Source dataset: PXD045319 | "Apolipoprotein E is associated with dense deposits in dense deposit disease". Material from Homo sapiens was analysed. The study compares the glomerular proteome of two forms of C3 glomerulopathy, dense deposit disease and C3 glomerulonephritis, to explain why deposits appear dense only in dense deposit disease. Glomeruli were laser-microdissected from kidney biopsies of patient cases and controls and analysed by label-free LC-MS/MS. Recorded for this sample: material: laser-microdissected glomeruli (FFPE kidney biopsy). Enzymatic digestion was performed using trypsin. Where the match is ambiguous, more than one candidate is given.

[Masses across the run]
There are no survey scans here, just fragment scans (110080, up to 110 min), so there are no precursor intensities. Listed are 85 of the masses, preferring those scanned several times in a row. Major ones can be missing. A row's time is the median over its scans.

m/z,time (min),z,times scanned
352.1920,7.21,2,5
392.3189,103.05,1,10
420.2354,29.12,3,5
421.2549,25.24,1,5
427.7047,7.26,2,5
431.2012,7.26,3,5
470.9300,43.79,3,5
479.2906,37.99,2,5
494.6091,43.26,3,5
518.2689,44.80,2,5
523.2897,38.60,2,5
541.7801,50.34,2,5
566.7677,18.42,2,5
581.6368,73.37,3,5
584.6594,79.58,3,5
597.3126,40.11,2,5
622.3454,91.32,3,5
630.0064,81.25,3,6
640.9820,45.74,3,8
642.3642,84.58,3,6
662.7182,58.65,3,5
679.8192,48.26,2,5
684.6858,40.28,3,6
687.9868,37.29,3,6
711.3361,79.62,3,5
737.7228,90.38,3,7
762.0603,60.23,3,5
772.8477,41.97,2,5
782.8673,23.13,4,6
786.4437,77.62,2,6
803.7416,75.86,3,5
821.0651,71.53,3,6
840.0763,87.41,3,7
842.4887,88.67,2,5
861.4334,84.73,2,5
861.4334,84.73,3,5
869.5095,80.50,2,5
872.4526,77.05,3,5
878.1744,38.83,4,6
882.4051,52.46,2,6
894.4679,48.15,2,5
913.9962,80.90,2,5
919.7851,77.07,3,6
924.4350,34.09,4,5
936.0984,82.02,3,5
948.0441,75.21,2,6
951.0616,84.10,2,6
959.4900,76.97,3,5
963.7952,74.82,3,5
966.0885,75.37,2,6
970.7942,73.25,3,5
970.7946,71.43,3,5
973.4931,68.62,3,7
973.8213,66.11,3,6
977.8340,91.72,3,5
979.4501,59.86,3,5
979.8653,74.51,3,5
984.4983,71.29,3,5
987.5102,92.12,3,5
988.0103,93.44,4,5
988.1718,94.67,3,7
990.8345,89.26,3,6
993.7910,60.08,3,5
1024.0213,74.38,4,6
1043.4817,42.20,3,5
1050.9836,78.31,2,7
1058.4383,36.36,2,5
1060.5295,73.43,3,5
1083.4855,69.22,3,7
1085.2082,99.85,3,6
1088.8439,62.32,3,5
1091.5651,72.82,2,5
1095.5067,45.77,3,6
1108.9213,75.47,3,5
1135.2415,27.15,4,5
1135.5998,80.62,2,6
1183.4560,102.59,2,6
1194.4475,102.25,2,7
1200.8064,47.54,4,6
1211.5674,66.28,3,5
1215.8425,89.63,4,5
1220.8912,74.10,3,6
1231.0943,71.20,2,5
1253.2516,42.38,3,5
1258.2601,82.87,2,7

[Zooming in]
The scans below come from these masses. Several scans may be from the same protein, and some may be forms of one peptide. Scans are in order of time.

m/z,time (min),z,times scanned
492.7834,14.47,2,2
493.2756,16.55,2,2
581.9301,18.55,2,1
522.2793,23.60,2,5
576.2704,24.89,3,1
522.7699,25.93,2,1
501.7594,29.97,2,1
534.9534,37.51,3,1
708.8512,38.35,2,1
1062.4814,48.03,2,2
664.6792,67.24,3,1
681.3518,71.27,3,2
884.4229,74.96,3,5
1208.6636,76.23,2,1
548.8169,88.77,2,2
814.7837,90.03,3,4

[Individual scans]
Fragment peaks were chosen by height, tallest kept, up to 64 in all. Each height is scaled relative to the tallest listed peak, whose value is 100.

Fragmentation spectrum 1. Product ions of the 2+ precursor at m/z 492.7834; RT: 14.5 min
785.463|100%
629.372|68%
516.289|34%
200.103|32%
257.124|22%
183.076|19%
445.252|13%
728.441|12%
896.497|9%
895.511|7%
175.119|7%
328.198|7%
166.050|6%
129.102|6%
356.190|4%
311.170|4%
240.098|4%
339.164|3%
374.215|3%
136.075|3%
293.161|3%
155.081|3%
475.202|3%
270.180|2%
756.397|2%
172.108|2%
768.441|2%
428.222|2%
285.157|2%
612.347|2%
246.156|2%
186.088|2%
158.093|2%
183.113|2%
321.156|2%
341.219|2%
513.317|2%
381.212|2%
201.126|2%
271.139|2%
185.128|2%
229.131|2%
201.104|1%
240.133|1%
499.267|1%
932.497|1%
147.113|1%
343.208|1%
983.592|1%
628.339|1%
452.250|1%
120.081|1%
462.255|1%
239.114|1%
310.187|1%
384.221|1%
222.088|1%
Peak assignments:
mz,ion
175.12,y(1)
246.16,y(2)
374.22,y(3)
445.25,y(4)
516.29,y(5)
629.37,y(6)
728.44,y(7)
785.46,y(8)
200.10,b(2)
257.12,b(3)
356.19,b(4)
158.09,y(1)-NH3
428.22,y(4)-NH3
499.27,y(5)-NH3
612.35,y(6)-NH3
768.44,y(8)-NH3
896.50,y(9)-NH3
183.08,b(2)-NH3
239.11,b(3)-H2O
240.10,b(3)-NH3
339.16,b(4)-NH3
452.25,b(5)-NH3
172.11,a(2)
229.13,a(3)
328.20,a(4)
185.13,internal-LA
186.09,internal-QG
270.18,internal-GVL
271.14,internal-AAQ
285.16,internal-QGV
341.22,internal-GVLA
Putative peptide: AQGVLAAQAR [almost certain, 99%]
From: Laminin subunit beta-2 (LAMB2, P55268)

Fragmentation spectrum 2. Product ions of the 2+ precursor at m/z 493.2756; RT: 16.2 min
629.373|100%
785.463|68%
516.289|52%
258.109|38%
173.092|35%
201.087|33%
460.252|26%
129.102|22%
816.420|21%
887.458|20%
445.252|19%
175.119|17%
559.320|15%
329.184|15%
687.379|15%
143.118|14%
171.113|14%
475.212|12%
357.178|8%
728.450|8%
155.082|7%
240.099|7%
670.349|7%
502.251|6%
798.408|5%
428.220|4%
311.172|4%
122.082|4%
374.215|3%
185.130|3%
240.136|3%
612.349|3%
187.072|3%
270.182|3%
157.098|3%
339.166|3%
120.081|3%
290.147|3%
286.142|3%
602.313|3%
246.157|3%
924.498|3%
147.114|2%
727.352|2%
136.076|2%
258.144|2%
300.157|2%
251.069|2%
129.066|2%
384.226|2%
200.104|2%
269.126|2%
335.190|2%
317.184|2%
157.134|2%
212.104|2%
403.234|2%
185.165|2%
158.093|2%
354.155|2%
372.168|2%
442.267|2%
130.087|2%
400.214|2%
Relative to scan 1, the neutral mass is about 0.98 Da heavier. The peaks in common include scan 1's y(1), y(2), y(3), y(4), y(5), y(6) and y(8). Moved by the same mass: scan 1's b(2) to 201.09, b(3) to 258.11, b(4) to 357.18.
Peak assignments:
mz,ion
175.12,y(1)
246.16,y(2)
374.22,y(3)
445.25,y(4)
516.29,y(5)
629.37,y(6)
785.46,y(8)
201.09,b(2)
258.11,b(3)
357.18,b(4)
158.09,y(1)-NH3
612.35,y(6)-NH3
240.10,b(3)-H2O
339.17,b(4)-H2O
173.09,a(2)
329.18,a(4)
129.10,internal-GV-CO
157.10,internal-GV
157.13,internal-LA-CO
185.13,internal-LA
187.07,internal-Q[Deamidated]G
200.10,internal-AQ
270.18,internal-GVL
286.14,internal-Q[Deamidated]GV
384.23,internal-LAAQ
Putative peptide: AQ[Deamidated]GVLAAQAR [almost certain, 98%]
From: Laminin subunit beta-2 (LAMB2, P55268)

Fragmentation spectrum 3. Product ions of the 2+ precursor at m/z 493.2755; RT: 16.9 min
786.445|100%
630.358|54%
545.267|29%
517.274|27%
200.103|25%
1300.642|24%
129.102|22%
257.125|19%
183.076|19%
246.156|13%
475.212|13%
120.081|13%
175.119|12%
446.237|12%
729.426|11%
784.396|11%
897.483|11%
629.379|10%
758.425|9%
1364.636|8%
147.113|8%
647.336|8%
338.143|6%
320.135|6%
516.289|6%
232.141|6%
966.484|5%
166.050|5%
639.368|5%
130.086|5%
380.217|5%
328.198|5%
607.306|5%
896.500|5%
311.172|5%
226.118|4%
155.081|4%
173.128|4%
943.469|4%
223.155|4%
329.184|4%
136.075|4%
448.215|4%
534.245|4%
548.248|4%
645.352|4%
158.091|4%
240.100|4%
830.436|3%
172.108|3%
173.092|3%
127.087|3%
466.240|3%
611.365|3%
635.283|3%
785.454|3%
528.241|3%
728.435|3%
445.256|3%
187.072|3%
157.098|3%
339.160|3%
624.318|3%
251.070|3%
Against scan 1, the neutral mass is about 0.98 Da heavier. Shared peaks include scan 1's b(2), b(3), y(1) and y(2). Shifted by that mass: that scan's y(4) to 446.24, y(5) to 517.27, y(6) to 630.36, y(7) to 729.43, y(8) to 786.45.
Peak assignments:
mz,ion
175.12,y(1)
246.16,y(2)
446.24,y(4)
517.27,y(5)
630.36,y(6)
729.43,y(7)
786.45,y(8)
200.10,b(2)
257.13,b(3)
158.09,y(1)-NH3
897.48,y(9)-NH3
183.08,b(2)-NH3
240.10,b(3)-NH3
172.11,a(2)
129.10,internal-GV-CO
157.10,internal-GV
Putative peptide: AQGVLAAQ[Deamidated]AR [almost certain, 98%]
From: Laminin subunit beta-2 (LAMB2, P55268)

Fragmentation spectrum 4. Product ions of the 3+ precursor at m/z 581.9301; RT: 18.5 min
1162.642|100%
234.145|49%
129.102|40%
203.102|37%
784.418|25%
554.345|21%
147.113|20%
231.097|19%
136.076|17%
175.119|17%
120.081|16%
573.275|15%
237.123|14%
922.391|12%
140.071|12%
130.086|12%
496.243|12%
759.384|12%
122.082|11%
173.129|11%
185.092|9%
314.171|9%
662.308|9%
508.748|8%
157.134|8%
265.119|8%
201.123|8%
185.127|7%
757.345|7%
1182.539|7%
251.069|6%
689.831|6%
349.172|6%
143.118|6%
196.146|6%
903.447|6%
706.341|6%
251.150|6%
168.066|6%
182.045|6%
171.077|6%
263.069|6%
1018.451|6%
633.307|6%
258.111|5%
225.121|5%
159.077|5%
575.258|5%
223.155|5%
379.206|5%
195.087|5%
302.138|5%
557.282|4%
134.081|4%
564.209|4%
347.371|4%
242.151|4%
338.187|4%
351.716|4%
Peak assignments:
mz,ion
147.11,y(1)
234.15,y(2)
349.17,y(3)
496.24,y(4)
1182.54,y(10)
757.35,y(13) 2+
231.10,b(2)
302.14,b(3)
129.10,y(1)-H2O
130.09,y(1)-NH3
203.10,a(2)
314.17,internal-EAL
120.08,Imm-F
Putative peptide: TEALM[Oxidation]DAQKEDFN[Deamidated]SK [almost certain, 99%]
From: Laminin subunit beta-2 (LAMB2, P55268)

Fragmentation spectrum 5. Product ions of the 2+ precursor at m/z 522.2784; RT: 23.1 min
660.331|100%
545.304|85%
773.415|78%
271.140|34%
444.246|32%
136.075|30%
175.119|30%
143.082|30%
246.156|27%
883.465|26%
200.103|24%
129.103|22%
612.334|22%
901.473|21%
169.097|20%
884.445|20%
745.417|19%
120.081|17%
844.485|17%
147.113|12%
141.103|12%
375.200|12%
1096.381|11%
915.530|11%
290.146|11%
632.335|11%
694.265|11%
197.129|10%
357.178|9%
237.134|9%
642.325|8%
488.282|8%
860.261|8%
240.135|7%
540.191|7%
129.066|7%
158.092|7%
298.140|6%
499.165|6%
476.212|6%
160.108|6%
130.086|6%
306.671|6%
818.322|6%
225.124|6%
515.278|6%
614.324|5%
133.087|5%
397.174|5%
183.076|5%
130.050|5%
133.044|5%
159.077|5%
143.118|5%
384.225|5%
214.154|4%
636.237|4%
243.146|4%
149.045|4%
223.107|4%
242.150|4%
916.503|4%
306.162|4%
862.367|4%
Peak assignments:
mz,ion
175.12,y(1)
246.16,y(2)
375.20,y(3)
488.28,y(4)
545.30,y(5)
660.33,y(6)
773.42,y(7)
901.47,y(8)
143.08,b(2)
271.14,b(3)
384.23,b(4)
158.09,y(1)-NH3
642.33,y(6)-H2O
883.47,y(8)-H2O
884.45,y(8)-NH3
243.15,a(3)
200.10,internal-AQ
214.15,internal-QL-CO
242.15,internal-QL
357.18,internal-QLD
Putative peptide: AAQLDGLEAR [almost certain, 99%]
From: Laminin subunit beta-2 (LAMB2, P55268)

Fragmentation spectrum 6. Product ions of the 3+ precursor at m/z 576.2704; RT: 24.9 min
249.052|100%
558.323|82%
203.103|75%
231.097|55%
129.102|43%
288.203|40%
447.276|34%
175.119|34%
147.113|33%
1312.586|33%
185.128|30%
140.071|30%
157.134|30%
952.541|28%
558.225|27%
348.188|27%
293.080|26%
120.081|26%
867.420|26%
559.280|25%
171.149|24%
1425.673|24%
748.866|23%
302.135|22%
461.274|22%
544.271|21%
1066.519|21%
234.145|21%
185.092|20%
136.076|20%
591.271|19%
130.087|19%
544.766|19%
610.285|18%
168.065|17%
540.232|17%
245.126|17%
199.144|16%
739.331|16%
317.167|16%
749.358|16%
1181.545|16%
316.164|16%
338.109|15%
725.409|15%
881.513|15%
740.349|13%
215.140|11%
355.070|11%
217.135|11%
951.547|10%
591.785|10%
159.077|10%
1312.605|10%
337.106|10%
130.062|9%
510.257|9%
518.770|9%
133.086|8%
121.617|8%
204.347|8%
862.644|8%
Against scan 4, this peptide measures about 16.98 Da lighter. The peaks in common include that scan's b(2), b(3), y(1) and y(2). Shifted by that mass, divided by the ion's charge: scan 4's y(13) 2+ to 748.87.
Peak assignments:
mz,ion
147.11,y(1)
234.15,y(2)
348.19,y(3)
610.29,y(5)
739.33,y(6)
867.42,y(7)
1066.52,y(9)
1181.55,y(10)
591.27,y(10) 2+
1312.59,y(11)
1425.67,y(12)
748.87,y(13) 2+
231.10,b(2)
302.14,b(3)
129.10,y(1)-H2O
130.09,y(1)-NH3
740.35,y(13)-NH3 2+
203.10,a(2)
120.08,Imm-F
Putative peptide: TEALMDAQKEDFNSK [almost certain, 99%]
From: Laminin subunit beta-2 (LAMB2, P55268)

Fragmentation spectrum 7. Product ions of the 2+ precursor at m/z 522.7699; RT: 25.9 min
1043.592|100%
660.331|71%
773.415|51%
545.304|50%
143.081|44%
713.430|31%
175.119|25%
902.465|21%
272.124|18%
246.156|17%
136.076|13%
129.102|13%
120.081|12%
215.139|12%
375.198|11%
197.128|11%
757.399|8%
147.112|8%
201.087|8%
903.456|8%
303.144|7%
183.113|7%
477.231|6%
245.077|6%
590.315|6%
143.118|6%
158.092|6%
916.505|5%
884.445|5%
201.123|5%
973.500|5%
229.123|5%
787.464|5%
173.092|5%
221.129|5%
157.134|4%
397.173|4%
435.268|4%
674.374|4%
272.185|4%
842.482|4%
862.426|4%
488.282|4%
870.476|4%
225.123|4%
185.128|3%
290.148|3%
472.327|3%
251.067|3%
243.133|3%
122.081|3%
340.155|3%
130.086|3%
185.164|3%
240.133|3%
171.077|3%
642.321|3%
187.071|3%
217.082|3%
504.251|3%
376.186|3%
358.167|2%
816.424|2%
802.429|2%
Compared with scan 5, this peptide measures about 0.98 Da heavier. The peaks in common include that scan's b(2), y(1), y(2), y(3), y(4), y(5), y(6) and y(7). Moved by the same mass: scan 5's b(3) to 272.12, y(8) to 902.47.
Peak assignments:
mz,ion
175.12,y(1)
246.16,y(2)
375.20,y(3)
488.28,y(4)
545.30,y(5)
660.33,y(6)
773.42,y(7)
902.47,y(8)
973.50,y(9)
143.08,b(2)
272.12,b(3)
158.09,y(1)-NH3
642.32,y(6)-H2O
884.45,y(8)-H2O
173.09,internal-AQ[Deamidated]-CO
201.09,internal-AQ[Deamidated]
215.14,internal-Q[Deamidated]L-CO
243.13,internal-Q[Deamidated]L
Putative peptide: AAQ[Deamidated]LDGLEAR [almost certain, 99%]
From: Laminin subunit beta-2 (LAMB2, P55268)

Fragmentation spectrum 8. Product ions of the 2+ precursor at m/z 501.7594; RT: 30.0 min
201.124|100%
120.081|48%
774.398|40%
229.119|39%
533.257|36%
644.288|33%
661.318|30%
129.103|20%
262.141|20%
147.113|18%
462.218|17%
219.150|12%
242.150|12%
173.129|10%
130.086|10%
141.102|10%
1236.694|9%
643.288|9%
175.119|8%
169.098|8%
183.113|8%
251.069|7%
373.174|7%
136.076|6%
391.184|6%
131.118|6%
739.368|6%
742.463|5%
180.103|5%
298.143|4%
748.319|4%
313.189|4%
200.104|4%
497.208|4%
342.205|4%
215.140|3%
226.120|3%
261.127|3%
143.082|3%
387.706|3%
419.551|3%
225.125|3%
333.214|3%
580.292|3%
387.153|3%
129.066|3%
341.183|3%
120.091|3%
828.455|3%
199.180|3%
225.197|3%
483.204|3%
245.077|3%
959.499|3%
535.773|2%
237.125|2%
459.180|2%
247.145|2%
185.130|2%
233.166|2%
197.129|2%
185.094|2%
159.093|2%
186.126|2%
Peak assignments:
mz,ion
147.11,y(1)
262.14,y(2)
391.18,y(3)
462.22,y(4)
533.26,y(5)
661.32,y(6)
774.40,y(7)
387.71,y(7) 2+
229.12,b(2)
342.21,b(3)
129.10,y(1)-H2O
130.09,y(1)-NH3
373.17,y(3)-H2O
644.29,y(6)-NH3
201.12,a(2)
143.08,internal-AA
200.10,internal-QA
242.15,internal-LQ
245.08,internal-Q[Deamidated]D
313.19,internal-LQA
387.15,internal-AAQ[Deamidated]D
Putative peptide: DLLQAAQ[Deamidated]DK [almost certain, 99%]
From: Laminin subunit beta-2 (LAMB2, P55268)

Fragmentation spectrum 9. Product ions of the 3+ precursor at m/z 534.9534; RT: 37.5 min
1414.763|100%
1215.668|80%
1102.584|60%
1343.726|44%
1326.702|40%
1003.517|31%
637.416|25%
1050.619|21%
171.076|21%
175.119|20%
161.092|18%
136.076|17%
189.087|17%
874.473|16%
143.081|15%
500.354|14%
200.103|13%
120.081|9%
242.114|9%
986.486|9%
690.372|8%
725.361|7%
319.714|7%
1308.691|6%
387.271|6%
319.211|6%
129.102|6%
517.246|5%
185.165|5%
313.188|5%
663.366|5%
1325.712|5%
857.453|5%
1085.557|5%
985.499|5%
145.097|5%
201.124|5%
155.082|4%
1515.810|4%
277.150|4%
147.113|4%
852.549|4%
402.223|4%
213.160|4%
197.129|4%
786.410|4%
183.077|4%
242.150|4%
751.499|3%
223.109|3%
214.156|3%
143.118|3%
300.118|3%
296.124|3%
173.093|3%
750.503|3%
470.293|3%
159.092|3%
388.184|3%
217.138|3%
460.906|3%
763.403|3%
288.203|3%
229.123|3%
Peak assignments:
mz,ion
175.12,y(1)
402.22,y(6) 2+
874.47,y(7)
1003.52,y(8)
1102.58,y(9)
1215.67,y(10)
1343.73,y(11)
1414.76,y(12)
1515.81,y(13)
189.09,b(2)
388.18,b(4)
786.41,y(6)-NH3
857.45,y(7)-NH3
985.50,y(8)-H2O
986.49,y(8)-NH3
1085.56,y(9)-NH3
1325.71,y(11)-H2O
1326.70,y(11)-NH3
663.37,y(11)-H2O 2+
171.08,b(2)-H2O
242.11,b(3)-H2O
161.09,a(2)
145.10,internal-TA-CO
155.08,internal-TA-H2O
173.09,internal-TA
185.17,internal-LV-CO
200.10,internal-AQ
213.16,internal-LV
214.16,internal-QL-CO
242.15,internal-QL
313.19,internal-AQL
Putative peptide: STAQLVEATEELRR [almost certain, 99%]
From: Laminin subunit beta-2 (LAMB2, P55268)

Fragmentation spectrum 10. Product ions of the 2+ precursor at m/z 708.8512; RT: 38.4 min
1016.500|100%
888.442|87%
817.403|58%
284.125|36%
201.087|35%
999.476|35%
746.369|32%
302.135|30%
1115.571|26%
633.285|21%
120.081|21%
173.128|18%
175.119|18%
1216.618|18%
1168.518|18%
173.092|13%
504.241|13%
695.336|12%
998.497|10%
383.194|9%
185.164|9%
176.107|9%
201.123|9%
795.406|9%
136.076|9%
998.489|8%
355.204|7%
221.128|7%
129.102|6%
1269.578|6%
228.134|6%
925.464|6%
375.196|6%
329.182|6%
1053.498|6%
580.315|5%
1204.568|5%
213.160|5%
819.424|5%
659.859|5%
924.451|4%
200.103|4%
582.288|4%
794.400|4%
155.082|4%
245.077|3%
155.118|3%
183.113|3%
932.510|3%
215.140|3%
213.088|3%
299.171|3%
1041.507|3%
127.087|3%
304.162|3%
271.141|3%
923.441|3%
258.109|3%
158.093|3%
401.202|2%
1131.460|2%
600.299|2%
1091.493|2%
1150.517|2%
Peak assignments:
mz,ion
175.12,y(1)
304.16,y(2)
375.20,y(3)
504.24,y(4)
633.29,y(5)
746.37,y(6)
817.40,y(7)
888.44,y(8)
1016.50,y(9)
1115.57,y(10)
1216.62,y(11)
201.09,b(2)
302.14,b(3)
401.20,b(4)
600.30,b(6)
158.09,y(1)-NH3
998.49,y(9)-H2O
999.48,y(9)-NH3
284.13,b(3)-H2O
383.19,b(4)-H2O
582.29,b(6)-H2O
173.09,a(2)
173.13,internal-TV-CO
183.11,internal-TV-H2O
200.10,internal-QA
201.12,internal-TV
228.13,internal-VQ
271.14,internal-QAA
299.17,internal-VQA
329.18,internal-TVQ
Putative peptide: AETVQAALEEAQ[Deamidated]R [almost certain, 99%]
From: Laminin subunit beta-2 (LAMB2, P55268)

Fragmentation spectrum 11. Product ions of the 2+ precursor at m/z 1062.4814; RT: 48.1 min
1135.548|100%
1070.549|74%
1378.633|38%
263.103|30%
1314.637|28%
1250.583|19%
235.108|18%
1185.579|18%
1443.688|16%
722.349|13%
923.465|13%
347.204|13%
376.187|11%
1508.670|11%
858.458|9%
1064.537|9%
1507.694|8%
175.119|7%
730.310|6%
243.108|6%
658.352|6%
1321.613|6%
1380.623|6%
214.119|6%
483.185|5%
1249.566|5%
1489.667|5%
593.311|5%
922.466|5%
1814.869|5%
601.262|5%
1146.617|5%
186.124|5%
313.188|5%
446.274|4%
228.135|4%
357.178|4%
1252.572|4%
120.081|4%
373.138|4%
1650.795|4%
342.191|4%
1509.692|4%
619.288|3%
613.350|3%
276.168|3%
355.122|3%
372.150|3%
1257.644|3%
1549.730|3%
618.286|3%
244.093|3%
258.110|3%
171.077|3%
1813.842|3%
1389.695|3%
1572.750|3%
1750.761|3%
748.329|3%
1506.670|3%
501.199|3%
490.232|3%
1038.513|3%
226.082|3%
Peak assignments:
mz,ion
175.12,y(1)
276.17,y(2)
347.20,y(3)
446.27,y(4)
593.31,y(5)
722.35,y(6)
922.47,y(8)
1249.57,y(11)
1506.67,y(14)
263.10,b(2)
376.19,b(3)
490.23,b(4)
618.29,b(5)
658.35,y(6)-CH4SO
1070.55,y(10)-CH4SO
1185.58,y(11)-CH4SO
1489.67,y(14)-NH3
601.26,b(5)-NH3
730.31,b(6)-NH3
235.11,a(2)
244.09,internal-GAD
258.11,internal-EGA
372.15,internal-NQE
373.14,internal-EGAD
120.08,Imm-F
Putative peptide: DFLNQEGADPDSIEM[Oxidation]VATR [almost certain, 99%]
From: Laminin subunit beta-2 (LAMB2, P55268)

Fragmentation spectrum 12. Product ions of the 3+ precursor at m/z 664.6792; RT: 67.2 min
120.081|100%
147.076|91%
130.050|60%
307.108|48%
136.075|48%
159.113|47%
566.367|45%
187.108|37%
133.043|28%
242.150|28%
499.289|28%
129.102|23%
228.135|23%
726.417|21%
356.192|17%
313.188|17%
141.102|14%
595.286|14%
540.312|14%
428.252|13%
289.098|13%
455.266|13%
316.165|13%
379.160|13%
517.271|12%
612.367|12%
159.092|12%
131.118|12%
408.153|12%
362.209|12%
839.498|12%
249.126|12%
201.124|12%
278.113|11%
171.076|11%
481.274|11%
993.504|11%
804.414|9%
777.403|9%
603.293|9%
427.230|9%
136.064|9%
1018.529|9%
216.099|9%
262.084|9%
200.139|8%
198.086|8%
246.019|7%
Peak assignments:
mz,ion
147.08,y(1)
307.11,y(2)
408.15,y(3)
187.11,b(2)
428.25,b(4)
499.29,b(5)
612.37,b(6)
726.42,b(7)
839.50,b(8)
130.05,y(1)-NH3
289.10,y(2)-H2O
481.27,b(5)-H2O
159.11,a(2)
198.09,internal-NT-H2O
200.14,internal-IN-CO
216.10,internal-NT
228.14,internal-IN
242.15,internal-LQ
262.08,internal-TC[Carbamidomethyl]
278.11,internal-YN
313.19,internal-LQA
356.19,internal-NLQ
379.16,internal-YNT
427.23,internal-QAIN
455.27,internal-NLQV
133.04,Imm-C(cam)
136.08,Imm-Y
Putative peptide: SVLQAINLQVQIYNTC[Carbamidomethyl]Q [almost certain, 99%]
From: Laminin subunit beta-2 (LAMB2, P55268)

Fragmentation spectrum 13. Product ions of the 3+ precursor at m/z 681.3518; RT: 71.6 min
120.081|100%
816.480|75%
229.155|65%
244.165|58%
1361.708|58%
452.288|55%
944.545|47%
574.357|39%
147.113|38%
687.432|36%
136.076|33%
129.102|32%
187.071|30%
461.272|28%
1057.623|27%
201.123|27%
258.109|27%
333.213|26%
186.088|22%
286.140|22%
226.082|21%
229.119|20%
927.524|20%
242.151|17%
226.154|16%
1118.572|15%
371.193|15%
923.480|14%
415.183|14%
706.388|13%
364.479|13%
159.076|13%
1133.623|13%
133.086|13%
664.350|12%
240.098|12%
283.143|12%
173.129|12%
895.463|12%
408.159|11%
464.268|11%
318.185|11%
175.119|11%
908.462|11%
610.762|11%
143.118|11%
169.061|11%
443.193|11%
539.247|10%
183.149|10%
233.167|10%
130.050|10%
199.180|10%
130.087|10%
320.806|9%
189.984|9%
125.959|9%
Peak assignments:
mz,ion
147.11,y(1)
333.21,y(3)
461.27,y(4)
574.36,y(5)
687.43,y(6)
816.48,y(7)
944.55,y(8)
1057.62,y(9)
187.07,b(2)
286.14,b(3)
415.18,b(4)
129.10,y(1)-H2O
130.09,y(1)-NH3
229.16,y(2)-NH3
927.52,y(8)-NH3
169.06,b(2)-H2O
159.08,a(2)
186.09,internal-AN
201.12,internal-Q[Deamidated]V-CO
229.12,internal-Q[Deamidated]V
240.10,internal-EQ-H2O
242.15,internal-LQ
258.11,internal-EQ
371.19,internal-QEL
Putative peptide: GQ[Deamidated]VEQANQELQELIQSVK [highly likely, 90%]
From: Laminin subunit beta-2 (LAMB2, P55268)

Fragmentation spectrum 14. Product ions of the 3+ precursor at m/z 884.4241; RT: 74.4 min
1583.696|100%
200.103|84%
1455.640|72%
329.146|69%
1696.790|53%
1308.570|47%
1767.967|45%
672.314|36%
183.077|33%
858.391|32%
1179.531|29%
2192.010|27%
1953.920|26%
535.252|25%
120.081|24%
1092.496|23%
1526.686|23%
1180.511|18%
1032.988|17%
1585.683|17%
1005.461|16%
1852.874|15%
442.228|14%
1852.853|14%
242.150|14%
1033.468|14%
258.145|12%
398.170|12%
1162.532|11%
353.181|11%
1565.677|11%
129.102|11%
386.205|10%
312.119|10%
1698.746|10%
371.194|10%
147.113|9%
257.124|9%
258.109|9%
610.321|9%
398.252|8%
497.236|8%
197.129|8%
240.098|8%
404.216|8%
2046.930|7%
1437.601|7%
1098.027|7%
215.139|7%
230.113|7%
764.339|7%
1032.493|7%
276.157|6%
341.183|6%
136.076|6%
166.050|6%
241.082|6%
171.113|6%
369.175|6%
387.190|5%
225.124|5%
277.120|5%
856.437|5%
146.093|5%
Peak assignments:
mz,ion
147.11,y(1)
276.16,y(2)
404.22,y(3)
535.25,y(4)
672.31,y(5)
858.39,y(6)
1005.46,y(7)
1092.50,y(8)
1179.53,y(9)
1308.57,y(10)
1455.64,y(11)
1526.69,y(12)
1583.70,y(13)
1696.79,y(14)
1852.87,y(16)
1953.92,y(17)
200.10,b(2)
329.15,b(3)
442.23,b(4)
129.10,y(1)-H2O
258.15,y(2)-H2O
386.21,y(3)-H2O
387.19,y(3)-NH3
1565.68,y(13)-H2O
1032.49,y(18)-H2O 2+
1032.99,y(18)-NH3 2+
2192.01,y(19)-H2O
183.08,b(2)-NH3
312.12,b(3)-NH3
171.11,internal-LG
230.11,internal-QT
240.10,internal-QE-H2O
242.15,internal-LQ
257.12,internal-QQ
258.11,internal-QE
277.12,internal-FE
353.18,internal-QEL-H2O
371.19,internal-QEL
120.08,Imm-F
Putative peptide: AQELQQTGVLGAFESSFWHMQEK [almost certain, 99%]
From: Laminin subunit beta-2 (LAMB2, P55268)

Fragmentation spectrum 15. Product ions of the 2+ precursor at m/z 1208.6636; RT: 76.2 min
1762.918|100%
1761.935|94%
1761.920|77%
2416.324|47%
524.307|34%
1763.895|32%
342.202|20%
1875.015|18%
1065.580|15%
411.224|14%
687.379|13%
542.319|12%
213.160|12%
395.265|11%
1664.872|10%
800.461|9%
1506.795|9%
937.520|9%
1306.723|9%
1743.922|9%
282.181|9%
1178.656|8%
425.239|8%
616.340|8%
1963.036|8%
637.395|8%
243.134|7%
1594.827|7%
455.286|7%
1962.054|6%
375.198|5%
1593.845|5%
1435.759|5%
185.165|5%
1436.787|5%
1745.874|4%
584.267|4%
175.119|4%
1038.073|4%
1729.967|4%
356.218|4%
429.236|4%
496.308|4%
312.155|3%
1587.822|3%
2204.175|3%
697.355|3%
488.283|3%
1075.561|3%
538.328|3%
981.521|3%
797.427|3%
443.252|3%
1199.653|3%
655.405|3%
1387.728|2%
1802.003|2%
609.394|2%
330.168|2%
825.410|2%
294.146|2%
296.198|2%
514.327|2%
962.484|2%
Peak assignments:
mz,ion
175.12,y(1)
375.20,y(3)
488.28,y(4)
616.34,y(6)
687.38,y(7)
800.46,y(8)
937.52,y(9)
1065.58,y(10)
1178.66,y(11)
1306.72,y(12)
1435.76,y(13)
1506.80,y(14)
1593.85,y(15)
797.43,y(15) 2+
1664.87,y(16)
1761.92,y(17)
1875.02,y(18)
1962.05,y(19)
981.52,y(19) 2+
1038.07,y(20) 2+
2204.18,y(21)
213.16,b(2)
342.20,b(3)
455.29,b(4)
542.32,b(5)
655.41,b(6)
1729.97,b(16)
1743.92,y(17)-H2O
524.31,b(5)-H2O
637.40,b(6)-H2O
185.17,a(2)
514.33,a(5)
1199.65,parent-H2O 2+
2416.32,parent
243.13,internal-LE
282.18,internal-IPA
312.16,internal-ELS-H2O
330.17,internal-ELS
356.22,internal-LEL
443.25,internal-LELS
584.27,internal-PASAEQ
1762.92,y(17) 13C
Putative peptide: VLELSIPASAEQIQHLAGAIAER [almost certain, 99%]
From: Laminin subunit beta-2 (LAMB2, P55268)

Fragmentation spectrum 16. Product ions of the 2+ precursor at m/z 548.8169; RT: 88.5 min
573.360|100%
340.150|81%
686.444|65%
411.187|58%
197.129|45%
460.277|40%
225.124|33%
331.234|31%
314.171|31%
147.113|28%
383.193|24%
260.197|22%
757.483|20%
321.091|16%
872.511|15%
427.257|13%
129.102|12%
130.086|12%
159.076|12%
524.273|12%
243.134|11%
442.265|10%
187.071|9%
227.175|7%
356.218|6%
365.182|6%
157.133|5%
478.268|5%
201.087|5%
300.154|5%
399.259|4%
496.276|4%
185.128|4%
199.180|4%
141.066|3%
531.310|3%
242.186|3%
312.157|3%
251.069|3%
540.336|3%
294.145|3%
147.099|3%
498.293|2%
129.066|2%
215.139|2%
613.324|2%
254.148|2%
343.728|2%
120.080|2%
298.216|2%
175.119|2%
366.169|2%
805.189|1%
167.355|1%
Peak assignments:
mz,ion
147.11,y(1)
260.20,y(2)
331.23,y(3)
460.28,y(4)
573.36,y(5)
686.44,y(6)
343.73,y(6) 2+
757.48,y(7)
872.51,y(8)
225.12,b(2)
340.15,b(3)
411.19,b(4)
524.27,b(5)
129.10,y(1)-H2O
130.09,y(1)-NH3
242.19,y(2)-H2O
442.27,y(4)-H2O
197.13,a(2)
312.16,a(3)
383.19,a(4)
496.28,a(5)
157.13,internal-AL-CO
159.08,internal-DA-CO
185.13,internal-AL
187.07,internal-DA
199.18,internal-LL-CO
201.09,internal-EA
215.14,internal-LE-CO
227.18,internal-LL
243.13,internal-LE
300.15,internal-LDA
314.17,internal-LEA
356.22,internal-LLE
427.26,internal-ALLE
Putative peptide: [Gln->pyro-Glu]-QLDALLEALK [almost certain, 99%]
From: Laminin subunit beta-2 (LAMB2, P55268)

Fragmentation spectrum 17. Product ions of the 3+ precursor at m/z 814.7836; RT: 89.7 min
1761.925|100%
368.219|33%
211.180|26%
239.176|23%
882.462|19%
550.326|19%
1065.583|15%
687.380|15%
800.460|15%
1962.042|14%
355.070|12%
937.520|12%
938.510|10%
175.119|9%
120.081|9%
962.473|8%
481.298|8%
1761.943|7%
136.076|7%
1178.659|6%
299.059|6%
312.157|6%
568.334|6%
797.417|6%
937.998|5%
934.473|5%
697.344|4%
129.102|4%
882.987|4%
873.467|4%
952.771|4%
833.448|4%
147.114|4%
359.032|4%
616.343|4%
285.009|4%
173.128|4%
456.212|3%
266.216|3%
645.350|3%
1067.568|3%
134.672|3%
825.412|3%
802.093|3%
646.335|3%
Compared with scan 15, this peptide measures about 26.02 Da heavier. The peaks in common include that scan's y(7), y(8), y(9), y(10), y(11), y(15) 2+, y(17) and y(19). Moved by the same mass: scan 15's b(2) to 239.18, b(3) to 368.22, b(4) to 481.30, b(5) to 568.33.
Peak assignments:
mz,ion
175.12,y(1)
616.34,y(6)
687.38,y(7)
800.46,y(8)
937.52,y(9)
1065.58,y(10)
1178.66,y(11)
797.42,y(15) 2+
1761.93,y(17)
938.00,y(18) 2+
1962.04,y(19)
239.18,b(2)
368.22,b(3)
481.30,b(4)
568.33,b(5)
645.35,y(12)-NH3 2+
550.33,b(5)-H2O
211.18,a(2)
456.21,internal-PASAE
Putative peptide: [Delta:H(2)C(2)]-VLELSIPASAEQIQHLAGAIAER [highly likely, 85%]
From: Laminin subunit beta-2 (LAMB2, P55268)

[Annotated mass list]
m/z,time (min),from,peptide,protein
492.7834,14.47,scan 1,AQGVLAAQAR,LAMB2
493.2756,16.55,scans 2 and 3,AQ[Deamidated]GVLAAQAR,LAMB2
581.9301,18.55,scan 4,TEALM[Oxidation]DAQKEDFN[Deamidated]SK,LAMB2
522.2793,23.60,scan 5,AAQLDGLEAR,LAMB2
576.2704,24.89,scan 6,TEALMDAQKEDFNSK,LAMB2
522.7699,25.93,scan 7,AAQ[Deamidated]LDGLEAR,LAMB2
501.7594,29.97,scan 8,DLLQAAQ[Deamidated]DK,LAMB2
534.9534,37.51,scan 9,STAQLVEATEELRR,LAMB2
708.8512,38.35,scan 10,AETVQAALEEAQ[Deamidated]R,LAMB2
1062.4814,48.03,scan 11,DFLNQEGADPDSIEM[Oxidation]VATR,LAMB2
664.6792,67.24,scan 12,SVLQAINLQVQIYNTC[Carbamidomethyl]Q,LAMB2
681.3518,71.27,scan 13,GQ[Deamidated]VEQANQELQELIQSVK,LAMB2
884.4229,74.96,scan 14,AQELQQTGVLGAFESSFWHMQEK,LAMB2
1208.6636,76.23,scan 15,VLELSIPASAEQIQHLAGAIAER,LAMB2
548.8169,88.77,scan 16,[Gln->pyro-Glu]-QLDALLEALK,LAMB2
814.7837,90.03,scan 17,[Delta:H(2)C(2)]-VLELSIPASAEQIQHLAGAIAER,LAMB2

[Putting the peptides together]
- Scans 1, 2, 3, 4, 5, 6, 7, 8, 9, 10, 11, 12, 13, 14, 15, 16 and 17: 12 peptides of Laminin subunit beta-2 (LAMB2, P55268). These scans cover residues 1215-1237, 1254-1267, 1368-1382, 1503-1562, 1604-1616, 1662-1671, 1721-1730, 1740-1748, 1770-1779 and 1782-1798 of its 1798 residues.